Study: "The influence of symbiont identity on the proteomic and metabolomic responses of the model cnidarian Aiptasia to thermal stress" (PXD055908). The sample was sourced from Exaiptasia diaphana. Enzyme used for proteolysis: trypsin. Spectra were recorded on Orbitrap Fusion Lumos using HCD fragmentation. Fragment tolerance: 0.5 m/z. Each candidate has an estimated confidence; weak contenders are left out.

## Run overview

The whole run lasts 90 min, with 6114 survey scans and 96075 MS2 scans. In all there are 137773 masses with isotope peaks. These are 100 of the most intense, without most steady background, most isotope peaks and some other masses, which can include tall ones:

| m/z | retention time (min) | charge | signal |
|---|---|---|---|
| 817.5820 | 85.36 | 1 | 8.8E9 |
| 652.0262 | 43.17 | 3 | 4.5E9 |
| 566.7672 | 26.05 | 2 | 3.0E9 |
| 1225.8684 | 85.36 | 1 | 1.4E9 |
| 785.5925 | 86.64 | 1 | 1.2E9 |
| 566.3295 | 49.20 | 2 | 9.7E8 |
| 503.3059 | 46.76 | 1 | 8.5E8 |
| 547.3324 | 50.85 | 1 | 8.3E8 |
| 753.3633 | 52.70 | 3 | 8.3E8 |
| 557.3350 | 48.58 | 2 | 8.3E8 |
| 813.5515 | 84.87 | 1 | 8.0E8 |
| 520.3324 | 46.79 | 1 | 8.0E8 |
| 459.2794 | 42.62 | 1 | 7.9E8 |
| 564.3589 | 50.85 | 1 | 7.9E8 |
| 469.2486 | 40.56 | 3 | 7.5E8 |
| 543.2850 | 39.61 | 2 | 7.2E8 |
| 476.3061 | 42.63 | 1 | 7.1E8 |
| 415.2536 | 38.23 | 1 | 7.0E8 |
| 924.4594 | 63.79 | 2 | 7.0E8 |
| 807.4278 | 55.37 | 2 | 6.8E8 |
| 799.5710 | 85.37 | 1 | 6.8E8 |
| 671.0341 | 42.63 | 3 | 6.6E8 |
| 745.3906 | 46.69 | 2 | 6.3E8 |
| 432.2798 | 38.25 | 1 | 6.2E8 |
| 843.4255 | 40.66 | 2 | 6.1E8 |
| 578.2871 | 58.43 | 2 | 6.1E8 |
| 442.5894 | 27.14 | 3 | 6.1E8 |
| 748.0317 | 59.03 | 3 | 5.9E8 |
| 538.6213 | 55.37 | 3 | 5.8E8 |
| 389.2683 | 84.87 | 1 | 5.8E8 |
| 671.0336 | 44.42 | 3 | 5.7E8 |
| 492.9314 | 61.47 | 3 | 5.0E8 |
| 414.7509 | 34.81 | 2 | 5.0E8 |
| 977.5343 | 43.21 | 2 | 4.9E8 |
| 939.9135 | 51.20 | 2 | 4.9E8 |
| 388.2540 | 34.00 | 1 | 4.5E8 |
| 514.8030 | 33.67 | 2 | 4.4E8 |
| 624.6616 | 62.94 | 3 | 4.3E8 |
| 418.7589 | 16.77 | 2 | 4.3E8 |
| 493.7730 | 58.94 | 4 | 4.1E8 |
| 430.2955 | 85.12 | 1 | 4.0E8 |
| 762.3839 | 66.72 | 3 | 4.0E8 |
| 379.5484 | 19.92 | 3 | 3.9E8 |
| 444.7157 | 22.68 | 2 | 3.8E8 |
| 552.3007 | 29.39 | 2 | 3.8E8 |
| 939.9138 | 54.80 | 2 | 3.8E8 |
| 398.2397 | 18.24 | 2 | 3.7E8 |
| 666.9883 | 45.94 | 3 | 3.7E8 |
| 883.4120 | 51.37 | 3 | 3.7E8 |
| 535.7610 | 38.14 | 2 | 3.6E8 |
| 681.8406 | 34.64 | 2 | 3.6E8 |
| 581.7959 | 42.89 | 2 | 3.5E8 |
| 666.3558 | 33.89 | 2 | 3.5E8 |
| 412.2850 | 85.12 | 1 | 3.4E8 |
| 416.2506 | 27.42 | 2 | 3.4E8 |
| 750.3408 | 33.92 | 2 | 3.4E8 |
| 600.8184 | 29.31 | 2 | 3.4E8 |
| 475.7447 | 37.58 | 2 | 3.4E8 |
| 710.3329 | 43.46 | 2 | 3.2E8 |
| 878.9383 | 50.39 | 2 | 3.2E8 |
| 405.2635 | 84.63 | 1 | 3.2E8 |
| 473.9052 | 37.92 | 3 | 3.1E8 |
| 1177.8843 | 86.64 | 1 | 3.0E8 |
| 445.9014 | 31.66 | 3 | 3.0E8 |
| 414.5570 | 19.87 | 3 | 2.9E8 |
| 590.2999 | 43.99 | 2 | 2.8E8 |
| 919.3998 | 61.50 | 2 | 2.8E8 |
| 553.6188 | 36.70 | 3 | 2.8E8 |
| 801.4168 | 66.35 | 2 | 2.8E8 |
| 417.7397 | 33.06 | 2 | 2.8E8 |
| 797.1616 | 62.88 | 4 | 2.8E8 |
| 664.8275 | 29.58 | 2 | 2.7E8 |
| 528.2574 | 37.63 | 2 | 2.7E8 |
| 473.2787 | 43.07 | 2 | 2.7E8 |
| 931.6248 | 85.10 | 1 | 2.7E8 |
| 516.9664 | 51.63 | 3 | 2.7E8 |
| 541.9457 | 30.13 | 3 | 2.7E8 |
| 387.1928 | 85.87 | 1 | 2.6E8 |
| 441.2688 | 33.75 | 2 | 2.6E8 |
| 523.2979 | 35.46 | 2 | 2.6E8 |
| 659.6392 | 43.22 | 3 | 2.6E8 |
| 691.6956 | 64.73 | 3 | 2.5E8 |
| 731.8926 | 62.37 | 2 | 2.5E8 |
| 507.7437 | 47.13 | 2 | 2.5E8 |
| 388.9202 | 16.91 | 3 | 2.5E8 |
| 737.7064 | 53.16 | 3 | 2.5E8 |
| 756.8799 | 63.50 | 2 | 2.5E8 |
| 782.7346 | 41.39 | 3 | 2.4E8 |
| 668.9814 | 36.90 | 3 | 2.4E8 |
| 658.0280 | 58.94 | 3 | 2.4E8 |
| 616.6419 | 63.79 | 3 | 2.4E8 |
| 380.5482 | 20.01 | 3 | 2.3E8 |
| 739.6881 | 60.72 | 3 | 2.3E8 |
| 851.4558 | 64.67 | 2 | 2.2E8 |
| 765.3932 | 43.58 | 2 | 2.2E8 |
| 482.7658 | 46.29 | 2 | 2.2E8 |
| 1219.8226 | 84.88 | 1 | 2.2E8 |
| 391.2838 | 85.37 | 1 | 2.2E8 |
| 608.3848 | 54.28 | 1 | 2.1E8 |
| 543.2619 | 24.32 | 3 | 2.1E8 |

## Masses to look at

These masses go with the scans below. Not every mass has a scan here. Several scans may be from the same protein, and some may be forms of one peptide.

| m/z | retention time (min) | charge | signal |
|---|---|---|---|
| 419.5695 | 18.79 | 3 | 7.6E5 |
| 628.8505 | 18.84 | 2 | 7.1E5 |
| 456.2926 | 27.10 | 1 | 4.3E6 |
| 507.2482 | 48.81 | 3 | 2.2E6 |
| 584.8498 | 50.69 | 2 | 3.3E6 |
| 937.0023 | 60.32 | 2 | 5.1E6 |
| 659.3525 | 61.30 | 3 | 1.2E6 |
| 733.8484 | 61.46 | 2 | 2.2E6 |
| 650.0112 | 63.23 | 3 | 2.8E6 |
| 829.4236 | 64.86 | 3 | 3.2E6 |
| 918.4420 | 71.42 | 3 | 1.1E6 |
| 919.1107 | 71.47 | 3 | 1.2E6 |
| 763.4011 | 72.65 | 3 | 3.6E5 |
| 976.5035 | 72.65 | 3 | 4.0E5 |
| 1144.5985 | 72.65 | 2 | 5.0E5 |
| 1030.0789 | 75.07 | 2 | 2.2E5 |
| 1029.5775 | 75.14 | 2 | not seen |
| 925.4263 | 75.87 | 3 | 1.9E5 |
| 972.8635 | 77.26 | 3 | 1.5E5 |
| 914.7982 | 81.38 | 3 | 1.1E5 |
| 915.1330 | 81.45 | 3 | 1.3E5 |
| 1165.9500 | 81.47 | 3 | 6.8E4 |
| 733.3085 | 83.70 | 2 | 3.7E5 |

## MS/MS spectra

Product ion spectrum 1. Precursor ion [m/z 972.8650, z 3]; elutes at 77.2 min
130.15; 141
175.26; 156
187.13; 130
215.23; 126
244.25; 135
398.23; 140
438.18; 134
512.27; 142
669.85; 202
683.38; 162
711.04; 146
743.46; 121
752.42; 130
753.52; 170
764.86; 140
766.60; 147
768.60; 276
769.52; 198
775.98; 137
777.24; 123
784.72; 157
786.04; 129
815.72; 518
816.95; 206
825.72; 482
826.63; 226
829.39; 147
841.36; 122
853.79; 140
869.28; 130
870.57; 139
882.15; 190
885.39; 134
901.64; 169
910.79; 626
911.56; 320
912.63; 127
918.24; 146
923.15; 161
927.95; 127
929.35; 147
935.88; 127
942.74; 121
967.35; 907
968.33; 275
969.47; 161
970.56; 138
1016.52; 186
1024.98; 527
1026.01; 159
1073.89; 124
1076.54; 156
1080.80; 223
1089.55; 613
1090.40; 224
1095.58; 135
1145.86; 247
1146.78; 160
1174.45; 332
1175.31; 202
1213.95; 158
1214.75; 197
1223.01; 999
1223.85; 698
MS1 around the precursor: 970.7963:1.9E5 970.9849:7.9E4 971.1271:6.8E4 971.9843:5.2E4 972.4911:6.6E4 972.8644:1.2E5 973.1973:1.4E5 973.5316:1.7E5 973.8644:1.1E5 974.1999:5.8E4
Ranked matches:
- LTSGNPGLEDLGINPTPLEAEAIAVLRR - very strong
Peaks accounted for:
y1: 175.26
y14^2+: 768.60
y15^2+: 825.72
y16^2+: 882.15
y17^2+: 910.79
y19^2+: 1024.98
y20^2+: 1089.55
y21^2+: 1145.86
y22^2+: 1174.45
y23^2+: 1223.01
y23^3+: 815.72
y24^3+: 853.79
b2: 215.23
b9: 869.28
b22^2+: 1095.58
a2: 187.13
y26^3+ or y17-H2O^2+: 901.64

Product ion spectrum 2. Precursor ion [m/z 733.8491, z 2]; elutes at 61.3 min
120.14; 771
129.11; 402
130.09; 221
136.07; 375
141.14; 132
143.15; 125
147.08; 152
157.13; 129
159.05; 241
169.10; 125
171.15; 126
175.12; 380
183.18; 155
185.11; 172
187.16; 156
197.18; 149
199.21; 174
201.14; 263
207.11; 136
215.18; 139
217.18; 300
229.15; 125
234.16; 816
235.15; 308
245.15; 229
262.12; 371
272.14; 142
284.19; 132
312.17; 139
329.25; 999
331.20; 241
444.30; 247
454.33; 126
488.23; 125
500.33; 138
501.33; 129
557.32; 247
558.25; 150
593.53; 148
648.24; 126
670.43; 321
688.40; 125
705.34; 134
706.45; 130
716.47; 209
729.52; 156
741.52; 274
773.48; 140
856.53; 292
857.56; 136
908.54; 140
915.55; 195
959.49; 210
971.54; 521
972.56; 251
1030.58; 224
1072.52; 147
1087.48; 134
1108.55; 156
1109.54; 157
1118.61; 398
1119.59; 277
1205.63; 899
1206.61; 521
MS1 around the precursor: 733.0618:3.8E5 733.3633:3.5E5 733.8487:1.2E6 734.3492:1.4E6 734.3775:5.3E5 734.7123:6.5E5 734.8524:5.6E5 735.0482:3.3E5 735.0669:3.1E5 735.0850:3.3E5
Ranked matches:
- NFSFDDALIDGPR - very strong
Peaks accounted for:
y1: 175.12
y2: 272.14
y3: 329.25
y4: 444.30
y5: 557.32
y6: 670.43
y7: 741.52
y8: 856.53
y9: 971.54
y10: 1118.61
y11: 1205.63
b2: 262.12
y1-H2O: 157.13
b2-NH3: 245.15
b3-H2O: 331.20
a2: 234.16
imm. F: 120.14
y8 isotope: 857.56
y9 isotope: 972.56
y10 isotope: 1119.59
y11 isotope: 1206.61

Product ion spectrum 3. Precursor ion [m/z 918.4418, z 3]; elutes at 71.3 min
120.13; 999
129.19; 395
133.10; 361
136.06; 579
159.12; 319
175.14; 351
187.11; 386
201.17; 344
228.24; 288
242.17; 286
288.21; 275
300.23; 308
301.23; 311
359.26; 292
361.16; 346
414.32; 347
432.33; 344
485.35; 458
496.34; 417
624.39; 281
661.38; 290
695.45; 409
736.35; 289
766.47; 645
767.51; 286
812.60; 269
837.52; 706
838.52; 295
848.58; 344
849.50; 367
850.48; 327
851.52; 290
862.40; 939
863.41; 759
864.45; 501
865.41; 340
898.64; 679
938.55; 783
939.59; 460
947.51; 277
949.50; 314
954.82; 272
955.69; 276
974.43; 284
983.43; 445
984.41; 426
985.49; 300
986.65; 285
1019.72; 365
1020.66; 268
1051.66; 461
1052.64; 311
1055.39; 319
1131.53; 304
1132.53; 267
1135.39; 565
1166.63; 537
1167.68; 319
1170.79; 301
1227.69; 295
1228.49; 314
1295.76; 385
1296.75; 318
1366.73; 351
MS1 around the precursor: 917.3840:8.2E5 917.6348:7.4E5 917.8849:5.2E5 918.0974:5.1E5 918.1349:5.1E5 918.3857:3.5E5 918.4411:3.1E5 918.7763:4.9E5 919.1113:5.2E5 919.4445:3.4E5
Ranked matches:
- DAINAC[+57.0215]AEITAQEAEDLTAAAQHALR - very strong
Peaks accounted for:
y1: 175.14
y2: 288.21
y3: 359.26
y4: 496.34
y5: 624.39
y6: 695.45
y7: 766.47
y8: 837.52
y9: 938.55
y10: 1051.66
y11: 1166.63
y12: 1295.76
y13: 1366.73
y15^2+: 812.60
y17^2+: 898.64
y18^2+: 954.82
y19^2+: 1019.72
y20^2+: 1055.39
y21^2+: 1135.39
y22^2+: 1170.79
y23^2+: 1227.69
b2: 187.11
b3: 300.23
b4: 414.32
b5: 485.35
a2: 159.12
y7 isotope: 767.51
y8 isotope: 838.52
y9 isotope: 939.59
y10 isotope: 1052.64
y11 isotope: 1167.68
y12 isotope: 1296.75

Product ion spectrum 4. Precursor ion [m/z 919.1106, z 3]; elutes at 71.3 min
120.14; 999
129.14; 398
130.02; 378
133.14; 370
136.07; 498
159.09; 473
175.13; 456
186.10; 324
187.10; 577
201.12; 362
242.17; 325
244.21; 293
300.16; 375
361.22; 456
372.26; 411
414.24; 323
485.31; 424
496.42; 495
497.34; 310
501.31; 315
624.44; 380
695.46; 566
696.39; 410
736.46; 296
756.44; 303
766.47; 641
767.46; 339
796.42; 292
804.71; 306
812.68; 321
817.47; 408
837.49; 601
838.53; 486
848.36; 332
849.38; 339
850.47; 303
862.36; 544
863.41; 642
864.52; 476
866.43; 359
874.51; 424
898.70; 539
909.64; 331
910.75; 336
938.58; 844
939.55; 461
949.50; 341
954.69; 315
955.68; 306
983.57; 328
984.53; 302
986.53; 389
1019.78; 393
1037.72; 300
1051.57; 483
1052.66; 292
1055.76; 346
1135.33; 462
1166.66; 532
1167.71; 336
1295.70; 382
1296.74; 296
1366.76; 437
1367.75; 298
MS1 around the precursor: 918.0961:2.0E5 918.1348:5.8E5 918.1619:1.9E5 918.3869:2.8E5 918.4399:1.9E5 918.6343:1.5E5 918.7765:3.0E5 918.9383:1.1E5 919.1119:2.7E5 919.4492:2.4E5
Ranked matches:
- DAINAC[+57.0215]AEITAQEAEDLTAAAQHALR at M+2 - strong
Peaks accounted for:
y1: 175.13
y4: 496.42
y5: 624.44
y6: 695.46
y7: 766.47
y8: 837.49
y9: 938.58
y10: 1051.57
y11: 1166.66
y12: 1295.70
y13: 1366.76
y15^2+: 812.68
y16^2+: 848.36
y17^2+: 898.70
y19^2+: 1019.78
y21^2+: 1135.33
b2: 187.10
b3: 300.16
b4: 414.24
b5: 485.31
a2: 159.09
y7 isotope: 767.46
y9 isotope: 939.55
y10 isotope: 1052.66
y11 isotope: 1167.71
y12 isotope: 1296.74
y13 isotope: 1367.75

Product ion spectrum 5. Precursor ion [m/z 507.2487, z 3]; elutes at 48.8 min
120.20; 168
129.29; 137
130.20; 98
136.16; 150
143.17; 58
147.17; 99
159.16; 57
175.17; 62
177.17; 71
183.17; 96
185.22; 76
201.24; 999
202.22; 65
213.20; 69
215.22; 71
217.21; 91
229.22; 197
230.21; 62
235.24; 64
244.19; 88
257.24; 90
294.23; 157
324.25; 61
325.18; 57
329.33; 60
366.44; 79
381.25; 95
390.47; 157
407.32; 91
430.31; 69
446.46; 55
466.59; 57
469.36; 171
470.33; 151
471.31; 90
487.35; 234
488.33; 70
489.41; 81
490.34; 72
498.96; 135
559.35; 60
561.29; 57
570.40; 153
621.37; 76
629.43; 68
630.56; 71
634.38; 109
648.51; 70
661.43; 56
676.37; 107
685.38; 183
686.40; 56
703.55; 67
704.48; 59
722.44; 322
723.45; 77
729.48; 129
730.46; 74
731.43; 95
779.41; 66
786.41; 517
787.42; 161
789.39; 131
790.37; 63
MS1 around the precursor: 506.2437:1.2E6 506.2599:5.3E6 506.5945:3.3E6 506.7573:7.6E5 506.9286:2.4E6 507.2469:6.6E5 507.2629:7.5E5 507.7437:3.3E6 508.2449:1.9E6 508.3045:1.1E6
Ranked matches:
- DPYHYLPFGTGPR - very strong
Peaks accounted for:
y1: 175.17
y3: 329.33
y4: 430.31
y5: 487.35
y5^2+: 244.19
y6: 634.38
y7: 731.43
y7^2+: 366.44
b2: 213.20
b4^2+: 257.24
b5: 676.37
b6: 789.39
a2: 185.22
y5-H2O or y12^3+: 469.36
imm. F: 120.20
imm. Y: 136.16
y5 isotope: 488.33
b6 isotope: 790.37

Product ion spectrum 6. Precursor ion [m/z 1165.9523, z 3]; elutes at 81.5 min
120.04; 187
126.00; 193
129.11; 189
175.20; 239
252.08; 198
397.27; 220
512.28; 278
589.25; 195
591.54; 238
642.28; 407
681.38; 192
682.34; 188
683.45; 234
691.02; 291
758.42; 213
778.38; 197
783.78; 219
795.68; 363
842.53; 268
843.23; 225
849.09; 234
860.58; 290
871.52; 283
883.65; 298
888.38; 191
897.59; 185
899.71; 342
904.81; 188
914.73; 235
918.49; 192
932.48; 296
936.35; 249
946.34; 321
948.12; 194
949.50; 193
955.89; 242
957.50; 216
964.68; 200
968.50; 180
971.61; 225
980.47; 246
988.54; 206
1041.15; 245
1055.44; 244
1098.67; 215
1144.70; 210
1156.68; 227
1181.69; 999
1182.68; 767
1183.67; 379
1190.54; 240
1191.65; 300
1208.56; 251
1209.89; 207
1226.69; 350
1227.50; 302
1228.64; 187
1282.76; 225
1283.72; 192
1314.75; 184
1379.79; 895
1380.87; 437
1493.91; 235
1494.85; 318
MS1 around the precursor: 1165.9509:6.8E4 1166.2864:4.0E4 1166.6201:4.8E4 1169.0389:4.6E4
Ranked matches:
- QYLSDKLTSGNPGLEDLGINPTPLEAEAIAVLR at M+1 - strong
Peaks accounted for:
y1: 175.20
y6: 642.28
y8: 842.53
y9: 971.61
y11: 1181.69
y11^2+: 591.54
y12: 1282.76
y13: 1379.79
y14: 1493.91
y18^2+: 946.34
y22^2+: 1144.70
b8: 949.50
b13^2+: 681.38
b5-H2O: 589.25
b8-NH3: 932.48
b11-NH3: 1190.54
y11 isotope: 1182.68
y12 isotope: 1283.72

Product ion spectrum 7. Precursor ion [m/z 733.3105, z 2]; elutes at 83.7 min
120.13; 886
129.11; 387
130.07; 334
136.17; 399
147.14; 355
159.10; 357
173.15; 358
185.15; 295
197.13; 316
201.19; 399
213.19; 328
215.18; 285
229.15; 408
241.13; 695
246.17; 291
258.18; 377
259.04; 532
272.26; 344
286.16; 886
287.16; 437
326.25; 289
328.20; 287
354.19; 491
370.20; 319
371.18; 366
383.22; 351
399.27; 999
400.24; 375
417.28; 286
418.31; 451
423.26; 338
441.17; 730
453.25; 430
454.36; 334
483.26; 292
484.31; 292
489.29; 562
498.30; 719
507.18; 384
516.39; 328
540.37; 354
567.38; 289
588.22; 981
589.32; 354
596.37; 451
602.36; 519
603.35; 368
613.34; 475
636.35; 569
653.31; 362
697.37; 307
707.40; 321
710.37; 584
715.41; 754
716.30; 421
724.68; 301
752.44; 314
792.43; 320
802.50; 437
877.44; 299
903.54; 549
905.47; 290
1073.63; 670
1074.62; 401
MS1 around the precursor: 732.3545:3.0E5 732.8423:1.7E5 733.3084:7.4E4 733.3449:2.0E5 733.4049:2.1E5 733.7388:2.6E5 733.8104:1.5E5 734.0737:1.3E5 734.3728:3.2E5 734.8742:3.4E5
Ranked matches: unidentified

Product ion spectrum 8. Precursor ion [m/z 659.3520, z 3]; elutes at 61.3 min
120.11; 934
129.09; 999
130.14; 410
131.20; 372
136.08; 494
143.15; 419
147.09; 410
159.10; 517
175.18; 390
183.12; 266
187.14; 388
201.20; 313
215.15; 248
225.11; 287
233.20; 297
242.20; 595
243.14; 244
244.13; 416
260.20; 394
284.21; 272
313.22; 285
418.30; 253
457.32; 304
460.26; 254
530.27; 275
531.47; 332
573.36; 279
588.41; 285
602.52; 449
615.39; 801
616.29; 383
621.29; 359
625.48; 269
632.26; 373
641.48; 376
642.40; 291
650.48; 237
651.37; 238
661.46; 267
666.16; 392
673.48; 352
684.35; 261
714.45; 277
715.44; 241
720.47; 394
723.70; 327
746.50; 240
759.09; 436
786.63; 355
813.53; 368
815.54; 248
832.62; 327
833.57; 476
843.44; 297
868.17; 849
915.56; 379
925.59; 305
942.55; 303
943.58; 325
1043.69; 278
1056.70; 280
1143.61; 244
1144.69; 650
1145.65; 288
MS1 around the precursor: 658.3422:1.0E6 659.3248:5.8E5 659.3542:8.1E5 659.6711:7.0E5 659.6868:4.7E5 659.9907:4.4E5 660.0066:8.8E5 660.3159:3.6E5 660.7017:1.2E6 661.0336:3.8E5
Ranked matches:
- LQAFADSVTQELAAIKDR - very strong
Peaks accounted for:
y1: 175.18
y3: 418.30
y5: 602.52
y6: 673.48
y7: 786.63
y8: 915.56
y9: 1043.69
y10: 1144.69
y12^2+: 666.16
y14^2+: 759.09
y15^2+: 832.62
y16^2+: 868.17
b2: 242.20
b3: 313.22
b4: 460.26
b2-NH3: 225.11
y4 or b10^2+: 531.47
b14-H2O^2+ or y13-H2O^2+: 714.45
y13^2+ or b14^2+: 723.70
imm. F: 120.11
y10 isotope: 1145.65

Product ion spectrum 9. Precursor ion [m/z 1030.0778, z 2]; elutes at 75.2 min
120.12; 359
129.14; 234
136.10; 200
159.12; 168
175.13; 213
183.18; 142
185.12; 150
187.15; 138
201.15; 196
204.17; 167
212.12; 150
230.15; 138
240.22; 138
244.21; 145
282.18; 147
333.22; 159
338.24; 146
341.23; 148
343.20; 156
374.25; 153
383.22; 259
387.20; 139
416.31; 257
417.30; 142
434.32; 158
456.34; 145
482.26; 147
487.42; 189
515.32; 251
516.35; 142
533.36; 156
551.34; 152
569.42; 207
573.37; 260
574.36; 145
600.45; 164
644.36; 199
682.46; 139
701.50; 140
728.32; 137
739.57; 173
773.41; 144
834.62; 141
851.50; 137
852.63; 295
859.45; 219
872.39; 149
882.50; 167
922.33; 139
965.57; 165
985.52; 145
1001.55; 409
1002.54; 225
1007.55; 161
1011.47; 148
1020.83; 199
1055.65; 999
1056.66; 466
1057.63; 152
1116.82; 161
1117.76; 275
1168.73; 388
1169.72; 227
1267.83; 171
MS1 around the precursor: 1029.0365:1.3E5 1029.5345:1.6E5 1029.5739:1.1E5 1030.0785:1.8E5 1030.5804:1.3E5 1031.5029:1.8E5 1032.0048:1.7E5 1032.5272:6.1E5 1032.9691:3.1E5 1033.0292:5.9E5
Ranked matches:
- GFQTVEEVLPVGTTLLGIGK at M+1 - very strong
Peaks accounted for:
y2: 204.17
y4: 374.25
y5: 487.42
y6: 600.45
y7: 701.50
y9: 859.45
y11: 1055.65
y12: 1168.73
y13: 1267.83
y19^2+: 1001.55
b3: 333.22
b4: 434.32
b5: 533.36
y1-H2O: 129.14
b5-H2O: 515.32
b6-H2O: 644.36
b7-H2O: 773.41
b8-H2O: 872.39
b9-H2O: 985.52
y2-NH3 or b2-H2O: 187.15
precursor-H2O^2+: 1020.83
imm. F: 120.12
y11 isotope: 1056.66
y12 isotope: 1169.72

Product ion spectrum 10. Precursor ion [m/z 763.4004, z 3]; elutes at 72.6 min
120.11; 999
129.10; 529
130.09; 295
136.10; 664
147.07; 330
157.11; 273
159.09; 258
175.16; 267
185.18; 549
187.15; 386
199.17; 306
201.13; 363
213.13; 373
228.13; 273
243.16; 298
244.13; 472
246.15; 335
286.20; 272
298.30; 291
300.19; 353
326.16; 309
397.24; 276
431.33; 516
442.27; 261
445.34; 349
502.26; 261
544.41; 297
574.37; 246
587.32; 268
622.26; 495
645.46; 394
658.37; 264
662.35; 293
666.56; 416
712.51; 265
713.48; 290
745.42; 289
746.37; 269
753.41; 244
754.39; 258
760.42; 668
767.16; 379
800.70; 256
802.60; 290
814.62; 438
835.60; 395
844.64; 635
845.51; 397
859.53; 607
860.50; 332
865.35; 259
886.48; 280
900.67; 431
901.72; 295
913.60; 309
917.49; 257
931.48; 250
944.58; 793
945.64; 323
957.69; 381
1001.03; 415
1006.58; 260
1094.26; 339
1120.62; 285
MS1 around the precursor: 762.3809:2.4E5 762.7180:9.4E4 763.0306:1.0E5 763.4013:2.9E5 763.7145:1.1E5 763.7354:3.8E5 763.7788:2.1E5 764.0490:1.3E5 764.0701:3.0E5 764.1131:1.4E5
Ranked matches:
- LAIFVVGADAPNNFVDAANELK - very strong
Peaks accounted for:
y1: 147.07
y5: 574.37
y6: 645.46
y7: 760.42
y8: 859.53
y9: 1006.58
y10: 1120.62
y12^2+: 666.56
b2: 185.18
b3: 298.30
b4: 445.34
b5: 544.41
b9: 886.48
b10: 957.69
a2: 157.11
y2-NH3 or y4-H2O^2+: 243.16
imm. F: 120.11
y8 isotope: 860.50

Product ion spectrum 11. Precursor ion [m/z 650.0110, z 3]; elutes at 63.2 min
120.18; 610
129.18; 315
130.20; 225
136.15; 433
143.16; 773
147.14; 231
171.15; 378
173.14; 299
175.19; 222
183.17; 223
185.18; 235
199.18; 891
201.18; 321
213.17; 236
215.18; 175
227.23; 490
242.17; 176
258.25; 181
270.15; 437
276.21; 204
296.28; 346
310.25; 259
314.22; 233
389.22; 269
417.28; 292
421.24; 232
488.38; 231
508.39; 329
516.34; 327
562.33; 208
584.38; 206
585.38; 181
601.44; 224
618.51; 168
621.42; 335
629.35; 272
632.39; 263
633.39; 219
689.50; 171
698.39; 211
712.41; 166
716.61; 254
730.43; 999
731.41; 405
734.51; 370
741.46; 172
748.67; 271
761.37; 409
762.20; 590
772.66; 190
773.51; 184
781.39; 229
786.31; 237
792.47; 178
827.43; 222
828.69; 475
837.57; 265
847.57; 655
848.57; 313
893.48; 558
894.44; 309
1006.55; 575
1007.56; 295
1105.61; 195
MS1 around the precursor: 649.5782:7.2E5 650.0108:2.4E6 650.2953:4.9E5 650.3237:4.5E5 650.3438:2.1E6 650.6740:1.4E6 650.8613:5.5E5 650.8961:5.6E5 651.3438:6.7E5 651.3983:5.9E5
Ranked matches:
- ILSLPGDFVLYPAHDYK - very strong
Peaks accounted for:
y1: 147.14
y2: 310.25
y3^2+: 213.17
y4: 562.33
y6: 730.43
y7: 893.48
y8: 1006.55
y9: 1105.61
y13^2+: 761.37
y13^3+: 508.39
b2: 227.23
b3: 314.22
y1-H2O: 129.18
y6-H2O: 712.41
b3-H2O: 296.28
a2: 199.18
imm. F: 120.18
imm. Y: 136.15
y6 isotope: 731.41
y7 isotope: 894.44
y8 isotope: 1007.56

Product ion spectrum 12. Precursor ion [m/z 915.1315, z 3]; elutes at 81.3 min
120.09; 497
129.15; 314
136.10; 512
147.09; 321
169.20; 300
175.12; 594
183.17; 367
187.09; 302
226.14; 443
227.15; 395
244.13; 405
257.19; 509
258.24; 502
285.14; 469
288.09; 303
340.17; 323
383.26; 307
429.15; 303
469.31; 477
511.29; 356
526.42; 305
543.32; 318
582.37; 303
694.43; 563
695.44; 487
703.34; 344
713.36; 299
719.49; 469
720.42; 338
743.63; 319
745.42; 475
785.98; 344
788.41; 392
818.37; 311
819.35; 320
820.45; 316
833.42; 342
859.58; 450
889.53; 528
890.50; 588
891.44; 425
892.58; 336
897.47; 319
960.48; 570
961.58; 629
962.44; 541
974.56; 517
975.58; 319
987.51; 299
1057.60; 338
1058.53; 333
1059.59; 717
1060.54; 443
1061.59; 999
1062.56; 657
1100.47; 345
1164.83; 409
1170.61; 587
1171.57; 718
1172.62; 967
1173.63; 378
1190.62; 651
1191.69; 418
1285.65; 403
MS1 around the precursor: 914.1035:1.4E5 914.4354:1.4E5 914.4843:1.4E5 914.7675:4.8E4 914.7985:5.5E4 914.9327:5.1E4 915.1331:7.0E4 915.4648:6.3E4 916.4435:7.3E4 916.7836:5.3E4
Ranked matches:
- LYPEIEPQPVIC[+57.0215]LESDAC[+57.0215]NLLIR at M+1 - strong
Peaks accounted for:
y1: 175.12
y2: 288.09
y6: 788.41
y7: 859.58
y8: 974.56
y9: 1061.59
y10: 1190.62
b6: 745.42
b20^2+: 1171.57
y3-H2O: 383.26
imm. Y: 136.10
y8 isotope: 975.58
y9 isotope: 1062.56
y10 isotope: 1191.69

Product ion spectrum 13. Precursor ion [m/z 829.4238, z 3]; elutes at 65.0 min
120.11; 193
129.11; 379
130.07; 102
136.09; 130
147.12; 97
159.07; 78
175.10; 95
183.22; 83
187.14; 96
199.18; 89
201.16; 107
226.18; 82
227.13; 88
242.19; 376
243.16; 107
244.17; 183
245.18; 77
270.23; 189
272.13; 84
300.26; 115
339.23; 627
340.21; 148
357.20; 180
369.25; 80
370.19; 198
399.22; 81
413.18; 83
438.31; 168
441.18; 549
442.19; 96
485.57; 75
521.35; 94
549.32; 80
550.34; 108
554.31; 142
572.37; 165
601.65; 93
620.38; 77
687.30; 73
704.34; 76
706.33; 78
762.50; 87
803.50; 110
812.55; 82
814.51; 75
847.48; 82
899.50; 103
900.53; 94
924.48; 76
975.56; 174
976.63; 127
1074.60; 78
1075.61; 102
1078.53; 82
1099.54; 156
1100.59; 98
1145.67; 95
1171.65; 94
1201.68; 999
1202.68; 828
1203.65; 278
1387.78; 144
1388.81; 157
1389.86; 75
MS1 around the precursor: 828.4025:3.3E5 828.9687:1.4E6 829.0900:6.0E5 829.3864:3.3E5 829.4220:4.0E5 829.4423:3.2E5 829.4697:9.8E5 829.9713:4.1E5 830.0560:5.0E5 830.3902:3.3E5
Ranked matches:
- HSAIYPTEAELQAVQNIVSASEK at M+1 - very strong
Peaks accounted for:
y1: 147.12
y5: 521.35
y6: 620.38
y8: 847.48
y9: 975.56
y10: 1074.60
y11: 1145.67
b5: 572.37
b8: 899.50
b10: 1099.54
b10^2+: 550.34
b13^2+: 706.33
y1-H2O: 129.11
b5-H2O: 554.31
b17-H2O^2+: 924.48
imm. Y: 136.09
y9 isotope: 976.63
b10 isotope: 1100.59

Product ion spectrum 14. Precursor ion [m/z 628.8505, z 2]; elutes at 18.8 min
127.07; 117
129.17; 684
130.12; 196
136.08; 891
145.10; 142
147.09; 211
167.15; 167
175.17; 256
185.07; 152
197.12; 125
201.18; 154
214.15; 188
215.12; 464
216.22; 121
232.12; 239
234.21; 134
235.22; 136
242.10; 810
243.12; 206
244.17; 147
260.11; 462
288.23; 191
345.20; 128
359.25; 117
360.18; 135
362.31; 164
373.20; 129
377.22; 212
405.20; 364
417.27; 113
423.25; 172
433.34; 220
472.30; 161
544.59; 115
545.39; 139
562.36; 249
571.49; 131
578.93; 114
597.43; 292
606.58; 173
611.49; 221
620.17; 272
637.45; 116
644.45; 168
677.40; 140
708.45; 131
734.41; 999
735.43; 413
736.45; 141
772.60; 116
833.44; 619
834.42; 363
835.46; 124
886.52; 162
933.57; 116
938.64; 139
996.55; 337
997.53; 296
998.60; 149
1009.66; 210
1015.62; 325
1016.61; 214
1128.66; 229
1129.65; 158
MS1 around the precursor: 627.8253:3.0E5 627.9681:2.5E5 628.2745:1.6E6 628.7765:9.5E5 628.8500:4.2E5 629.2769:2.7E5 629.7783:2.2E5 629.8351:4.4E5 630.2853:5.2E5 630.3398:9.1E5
Ranked matches:
- KLENQVQELR - very strong
Peaks accounted for:
y1: 175.17
y2: 288.23
y3: 417.27
y4: 545.39
y5: 644.45
y6: 772.60
y7: 886.52
y8: 1015.62
y9: 1128.66
b2: 242.10
a2: 214.15
precursor-H2O^2+: 620.17
y8 isotope: 1016.61
y9 isotope: 1129.65

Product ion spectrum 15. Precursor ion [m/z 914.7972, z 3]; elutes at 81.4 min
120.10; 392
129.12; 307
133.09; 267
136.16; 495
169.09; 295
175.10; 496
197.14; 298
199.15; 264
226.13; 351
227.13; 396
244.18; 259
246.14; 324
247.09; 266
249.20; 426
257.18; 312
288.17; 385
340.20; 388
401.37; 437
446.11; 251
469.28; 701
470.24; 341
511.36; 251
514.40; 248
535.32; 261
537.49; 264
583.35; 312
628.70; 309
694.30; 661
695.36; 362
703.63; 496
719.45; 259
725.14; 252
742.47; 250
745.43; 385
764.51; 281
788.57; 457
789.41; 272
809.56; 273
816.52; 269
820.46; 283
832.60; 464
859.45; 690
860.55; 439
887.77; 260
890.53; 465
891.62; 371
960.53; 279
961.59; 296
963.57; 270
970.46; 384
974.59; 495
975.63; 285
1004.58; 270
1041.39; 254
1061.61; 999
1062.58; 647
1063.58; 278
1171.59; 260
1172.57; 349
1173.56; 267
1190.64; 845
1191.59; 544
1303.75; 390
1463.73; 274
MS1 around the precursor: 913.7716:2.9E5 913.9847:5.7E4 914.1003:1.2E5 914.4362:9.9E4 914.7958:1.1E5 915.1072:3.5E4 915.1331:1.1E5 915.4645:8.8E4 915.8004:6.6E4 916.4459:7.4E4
Ranked matches:
- LYPEIEPQPVIC[+57.0215]LESDAC[+57.0215]NLLIR - very strong
Peaks accounted for:
y1: 175.10
y2: 288.17
y3: 401.37
y4: 514.40
y6: 788.57
y7: 859.45
y8: 974.59
y9: 1061.61
y10: 1190.64
y11: 1303.75
y12: 1463.73
b6: 745.43
b8: 970.46
b20^2+: 1171.59
b14-H2O^2+: 832.60
a2: 249.20
imm. Y: 136.16
y6 isotope: 789.41
y7 isotope: 860.55
y8 isotope: 975.63
y9 isotope: 1062.58
y10 isotope: 1191.59

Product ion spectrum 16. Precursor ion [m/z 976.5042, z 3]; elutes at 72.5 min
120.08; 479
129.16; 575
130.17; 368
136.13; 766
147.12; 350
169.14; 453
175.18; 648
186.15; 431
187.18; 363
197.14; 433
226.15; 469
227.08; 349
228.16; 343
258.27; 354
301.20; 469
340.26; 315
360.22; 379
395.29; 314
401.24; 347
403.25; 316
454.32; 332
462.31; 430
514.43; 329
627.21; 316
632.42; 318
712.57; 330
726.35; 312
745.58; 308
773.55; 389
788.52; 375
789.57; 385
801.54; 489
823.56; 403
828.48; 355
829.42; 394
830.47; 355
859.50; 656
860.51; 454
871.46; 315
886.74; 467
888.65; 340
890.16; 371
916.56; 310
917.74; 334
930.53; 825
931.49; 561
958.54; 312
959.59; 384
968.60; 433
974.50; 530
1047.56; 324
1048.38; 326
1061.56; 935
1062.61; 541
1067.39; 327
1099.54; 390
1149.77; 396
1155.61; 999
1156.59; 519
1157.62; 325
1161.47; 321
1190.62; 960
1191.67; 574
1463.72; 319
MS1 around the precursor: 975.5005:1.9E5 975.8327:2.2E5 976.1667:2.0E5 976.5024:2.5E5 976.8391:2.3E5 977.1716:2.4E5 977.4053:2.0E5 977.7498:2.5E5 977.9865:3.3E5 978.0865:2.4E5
Against scan 15, this peptide measures about 185.12 Da heavier. Shared peaks include scan 15's y3, y4, y6, y7, y8, y9, y10 and y12. Moved by the same mass: scan 15's b6 to 930.53 (b7 here), b8 to 1155.61 (b9 here).
Ranked matches:
- [+57.0215]-KLYPEIEPQPVIC[+57.0215]LESDAC[+57.0215]NLLIR - moderate
- K[+57.0215]LYPEIEPQPVIC[+57.0215]LESDAC[+57.0215]NLLIR - very weak
The peaks do not settle the modification site.
Peaks accounted for under the best match:
y1: 175.18
y3: 401.24
y4: 514.43
y6: 788.52
y7: 859.50
y8: 974.50
y9: 1061.56
y10: 1190.62
y12: 1463.72
b1: 186.15
b3: 462.31
b6: 801.54
b7: 930.53
b9: 1155.61
imm. Y: 136.13
y7 isotope: 860.51
b7 isotope: 931.49
y9 isotope: 1062.61
b9 isotope: 1156.59
y10 isotope: 1191.67

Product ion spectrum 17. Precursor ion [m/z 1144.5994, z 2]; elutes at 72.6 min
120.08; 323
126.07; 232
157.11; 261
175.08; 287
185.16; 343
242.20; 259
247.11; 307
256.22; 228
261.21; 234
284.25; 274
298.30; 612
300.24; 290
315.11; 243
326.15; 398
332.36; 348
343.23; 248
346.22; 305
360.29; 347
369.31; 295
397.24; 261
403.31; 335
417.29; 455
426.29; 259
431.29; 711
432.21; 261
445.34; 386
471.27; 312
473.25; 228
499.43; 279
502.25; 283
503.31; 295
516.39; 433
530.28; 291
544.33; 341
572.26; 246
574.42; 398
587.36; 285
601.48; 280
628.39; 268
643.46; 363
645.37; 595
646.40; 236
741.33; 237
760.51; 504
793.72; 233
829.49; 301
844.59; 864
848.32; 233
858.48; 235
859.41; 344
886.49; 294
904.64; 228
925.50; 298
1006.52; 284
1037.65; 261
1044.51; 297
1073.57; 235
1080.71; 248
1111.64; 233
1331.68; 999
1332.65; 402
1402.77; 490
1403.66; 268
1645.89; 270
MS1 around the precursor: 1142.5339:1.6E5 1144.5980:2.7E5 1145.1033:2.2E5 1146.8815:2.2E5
Same neutral mass as scan 10, in a different charge state and at about the same time. The peaks in common include scan 10's b4, b5, b9, y5, y6, y7, y8 and y9.
Ranked matches:
- LAIFVVGADAPNNFVDAANELK - very strong
Peaks accounted for:
y4: 503.31
y5: 574.42
y6: 645.37
y7: 760.51
y8: 859.41
y9: 1006.52
y12: 1331.68
y13: 1402.77
y16: 1645.89
b2: 185.16
b3: 298.30
b4: 445.34
b5: 544.33
b6: 643.46
b9: 886.49
y2-H2O: 242.20
y6-NH3: 628.39
a2: 157.11
a4: 417.29
a5: 516.39
a9: 858.48
imm. F: 120.08
y6 isotope: 646.40
y12 isotope: 1332.65
y13 isotope: 1403.66

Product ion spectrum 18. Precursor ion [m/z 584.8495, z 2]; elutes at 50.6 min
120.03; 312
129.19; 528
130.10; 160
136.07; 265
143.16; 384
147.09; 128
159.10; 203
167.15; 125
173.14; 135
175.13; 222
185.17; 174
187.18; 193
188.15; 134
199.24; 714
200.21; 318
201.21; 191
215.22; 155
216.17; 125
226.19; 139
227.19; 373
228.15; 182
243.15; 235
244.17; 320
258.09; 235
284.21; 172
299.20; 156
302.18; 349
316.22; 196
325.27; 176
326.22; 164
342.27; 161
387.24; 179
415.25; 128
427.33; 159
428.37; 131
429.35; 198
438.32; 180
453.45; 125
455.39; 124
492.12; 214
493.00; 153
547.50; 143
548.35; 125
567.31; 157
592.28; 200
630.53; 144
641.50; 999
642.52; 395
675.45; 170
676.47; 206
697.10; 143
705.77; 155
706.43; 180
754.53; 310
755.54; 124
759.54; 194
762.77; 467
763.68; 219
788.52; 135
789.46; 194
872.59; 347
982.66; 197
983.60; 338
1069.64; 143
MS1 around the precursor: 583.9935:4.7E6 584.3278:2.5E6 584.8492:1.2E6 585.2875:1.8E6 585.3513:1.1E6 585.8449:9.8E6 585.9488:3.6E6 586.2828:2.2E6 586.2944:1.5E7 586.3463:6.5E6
Ranked matches:
- VSDLLPVQLGK - very strong
Peaks accounted for:
y1: 147.09
y6: 641.50
y7: 754.53
y9: 982.66
y9^2+: 492.12
y10: 1069.64
b2: 187.18
b3: 302.18
b4: 415.25
y1-H2O: 129.19
y3-H2O: 299.20
y4-H2O: 427.33
b3-H2O: 284.21
b7-H2O: 706.43
a2: 159.10
a4: 387.24
y6 isotope: 642.52
y7 isotope: 755.54

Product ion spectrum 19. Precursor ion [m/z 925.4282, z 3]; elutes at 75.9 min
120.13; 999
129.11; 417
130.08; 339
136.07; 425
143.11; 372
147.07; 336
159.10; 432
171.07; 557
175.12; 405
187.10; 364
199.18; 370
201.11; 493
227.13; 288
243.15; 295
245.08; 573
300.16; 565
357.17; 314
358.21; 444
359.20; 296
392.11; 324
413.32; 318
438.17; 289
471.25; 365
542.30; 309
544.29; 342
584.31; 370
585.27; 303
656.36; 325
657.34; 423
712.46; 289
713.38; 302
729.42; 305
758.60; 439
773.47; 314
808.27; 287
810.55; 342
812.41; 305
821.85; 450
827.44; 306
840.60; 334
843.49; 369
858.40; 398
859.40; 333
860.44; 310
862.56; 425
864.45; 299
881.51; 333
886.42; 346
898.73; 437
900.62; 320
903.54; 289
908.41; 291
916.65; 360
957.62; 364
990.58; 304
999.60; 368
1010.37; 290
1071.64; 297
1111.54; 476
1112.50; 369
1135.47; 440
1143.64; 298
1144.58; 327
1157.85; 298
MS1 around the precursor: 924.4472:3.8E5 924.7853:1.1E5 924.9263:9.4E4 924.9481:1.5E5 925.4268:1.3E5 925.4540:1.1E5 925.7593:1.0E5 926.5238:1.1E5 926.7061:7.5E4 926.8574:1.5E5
Ranked matches:
- DQESTVDSHVSQVAEESSNEEAIRK - very weak
Peaks accounted for:
y1: 147.07
y21^2+: 1157.85
b12^2+: 657.34
b21^2+: 1144.58
y1-H2O: 129.11
b2-NH3: 227.13

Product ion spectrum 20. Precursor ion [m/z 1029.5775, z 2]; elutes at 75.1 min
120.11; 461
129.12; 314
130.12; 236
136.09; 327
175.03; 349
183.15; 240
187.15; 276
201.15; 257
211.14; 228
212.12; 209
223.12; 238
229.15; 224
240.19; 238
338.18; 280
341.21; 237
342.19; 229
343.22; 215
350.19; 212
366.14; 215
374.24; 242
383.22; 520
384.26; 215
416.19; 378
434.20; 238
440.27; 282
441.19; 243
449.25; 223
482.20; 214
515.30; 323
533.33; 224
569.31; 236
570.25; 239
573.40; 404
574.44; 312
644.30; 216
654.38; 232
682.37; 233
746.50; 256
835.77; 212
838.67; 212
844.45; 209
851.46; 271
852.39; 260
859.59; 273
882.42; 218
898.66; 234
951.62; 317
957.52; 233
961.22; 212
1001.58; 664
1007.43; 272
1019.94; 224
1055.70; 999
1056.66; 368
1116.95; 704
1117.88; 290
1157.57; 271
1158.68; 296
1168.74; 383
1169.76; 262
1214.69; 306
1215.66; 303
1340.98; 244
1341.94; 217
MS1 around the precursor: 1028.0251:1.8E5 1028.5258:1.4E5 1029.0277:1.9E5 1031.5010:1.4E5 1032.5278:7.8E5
Ranked matches:
- GFQTVEEVLPVGTTLLGIGK - strong
Peaks accounted for:
y4: 374.24
y9: 859.59
y11: 1055.70
y12: 1168.74
b4: 434.20
b5: 533.33
y1-H2O: 129.12
b4-H2O: 416.19
b5-H2O: 515.30
b6-H2O: 644.30
b2-H2O or y2-NH3: 187.15
imm. F: 120.11
y11 isotope: 1056.66
y12 isotope: 1169.76

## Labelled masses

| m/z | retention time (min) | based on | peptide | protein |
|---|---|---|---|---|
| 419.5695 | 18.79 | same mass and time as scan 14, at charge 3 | KLENQVQELR | Nucleoprotein TPR (A0A913YZU1) |
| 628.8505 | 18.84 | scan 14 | KLENQVQELR | Nucleoprotein TPR (A0A913YZU1) |
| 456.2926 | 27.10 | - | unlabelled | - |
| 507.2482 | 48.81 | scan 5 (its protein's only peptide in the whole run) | DPYHYLPFGTGPR | Cytochrome P450 (A0A913XPP8) (rests on one peptide) |
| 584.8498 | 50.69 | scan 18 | VSDLLPVQLGK | DZF domain-containing protein (A0A913X446) |
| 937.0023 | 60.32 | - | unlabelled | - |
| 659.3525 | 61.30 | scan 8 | LQAFADSVTQELAAIKDR | Nucleoprotein TPR (A0A913YZU1) |
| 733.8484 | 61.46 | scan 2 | NFSFDDALIDGPR | NADH dehydrogenase [ubiquinone] 1 alpha subcomplex subunit 9, mitochondrial (A0A913XIH9) |
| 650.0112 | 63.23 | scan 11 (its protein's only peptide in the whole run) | ILSLPGDFVLYPAHDYK | Metallo-beta-lactamase domain-containing protein (A0A913YST8) (rests on one peptide) |
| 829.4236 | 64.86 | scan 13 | HSAIYPTEAELQAVQNIVSASEK at M+1 | DZF domain-containing protein (A0A913X446) |
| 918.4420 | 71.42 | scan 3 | DAINAC[+57.0215]AEITAQEAEDLTAAAQHALR | DZF domain-containing protein (A0A913X446) |
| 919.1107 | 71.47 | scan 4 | DAINAC[+57.0215]AEITAQEAEDLTAAAQHALR at M+2 | DZF domain-containing protein (A0A913X446) |
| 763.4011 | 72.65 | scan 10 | LAIFVVGADAPNNFVDAANELK | Uncharacterized protein (A0A913YGY0) |
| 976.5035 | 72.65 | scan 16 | [+57.0215]-KLYPEIEPQPVIC[+57.0215]LESDAC[+57.0215]NLLIR (uncertain) | Late endosomal/lysosomal adaptor and MAPK and MTOR activator 5 (A0A913XT08), if the peptide is right |
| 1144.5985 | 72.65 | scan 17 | LAIFVVGADAPNNFVDAANELK | Uncharacterized protein (A0A913YGY0) |
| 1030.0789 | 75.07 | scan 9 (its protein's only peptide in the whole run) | GFQTVEEVLPVGTTLLGIGK at M+1 | RING-type E3 ubiquitin transferase (A0A913Y0U8) (rests on one peptide) |
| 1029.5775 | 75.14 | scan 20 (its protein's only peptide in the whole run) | GFQTVEEVLPVGTTLLGIGK | RING-type E3 ubiquitin transferase (A0A913Y0U8) (rests on one peptide) |
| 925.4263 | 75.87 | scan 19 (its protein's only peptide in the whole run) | DQESTVDSHVSQVAEESSNEEAIRK (only a guess) | Uncharacterized protein (A0A913XQJ4), if the peptide is right (rests on one peptide) |
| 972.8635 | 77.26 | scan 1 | LTSGNPGLEDLGINPTPLEAEAIAVLRR | NADH dehydrogenase [ubiquinone] 1 alpha subcomplex subunit 9, mitochondrial (A0A913XIH9) |
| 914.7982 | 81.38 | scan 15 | LYPEIEPQPVIC[+57.0215]LESDAC[+57.0215]NLLIR | Late endosomal/lysosomal adaptor and MAPK and MTOR activator 5 (A0A913XT08) |
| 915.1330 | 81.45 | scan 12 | LYPEIEPQPVIC[+57.0215]LESDAC[+57.0215]NLLIR at M+1 | Late endosomal/lysosomal adaptor and MAPK and MTOR activator 5 (A0A913XT08) |
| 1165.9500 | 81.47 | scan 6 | QYLSDKLTSGNPGLEDLGINPTPLEAEAIAVLR at M+1 | NADH dehydrogenase [ubiquinone] 1 alpha subcomplex subunit 9, mitochondrial (A0A913XIH9) |
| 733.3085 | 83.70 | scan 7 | unlabelled | - |

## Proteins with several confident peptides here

- Scans 1, 2 and 6: 3 peptides of NADH dehydrogenase [ubiquinone] 1 alpha subcomplex subunit 9, mitochondrial (A0A913XIH9). These scans cover residues 130-142 and 315-348 of its 371 residues.
- Scans 3, 4, 13 and 18: 3 peptides of DZF domain-containing protein (A0A913X446). These scans cover residues 650-672, 785-795 and 949-974 of its 1055 residues.
- Scans 8 and 14: 2 peptides of Nucleoprotein TPR (A0A913YZU1). These scans cover residues 764-781 and 876-885 of its 2360 residues.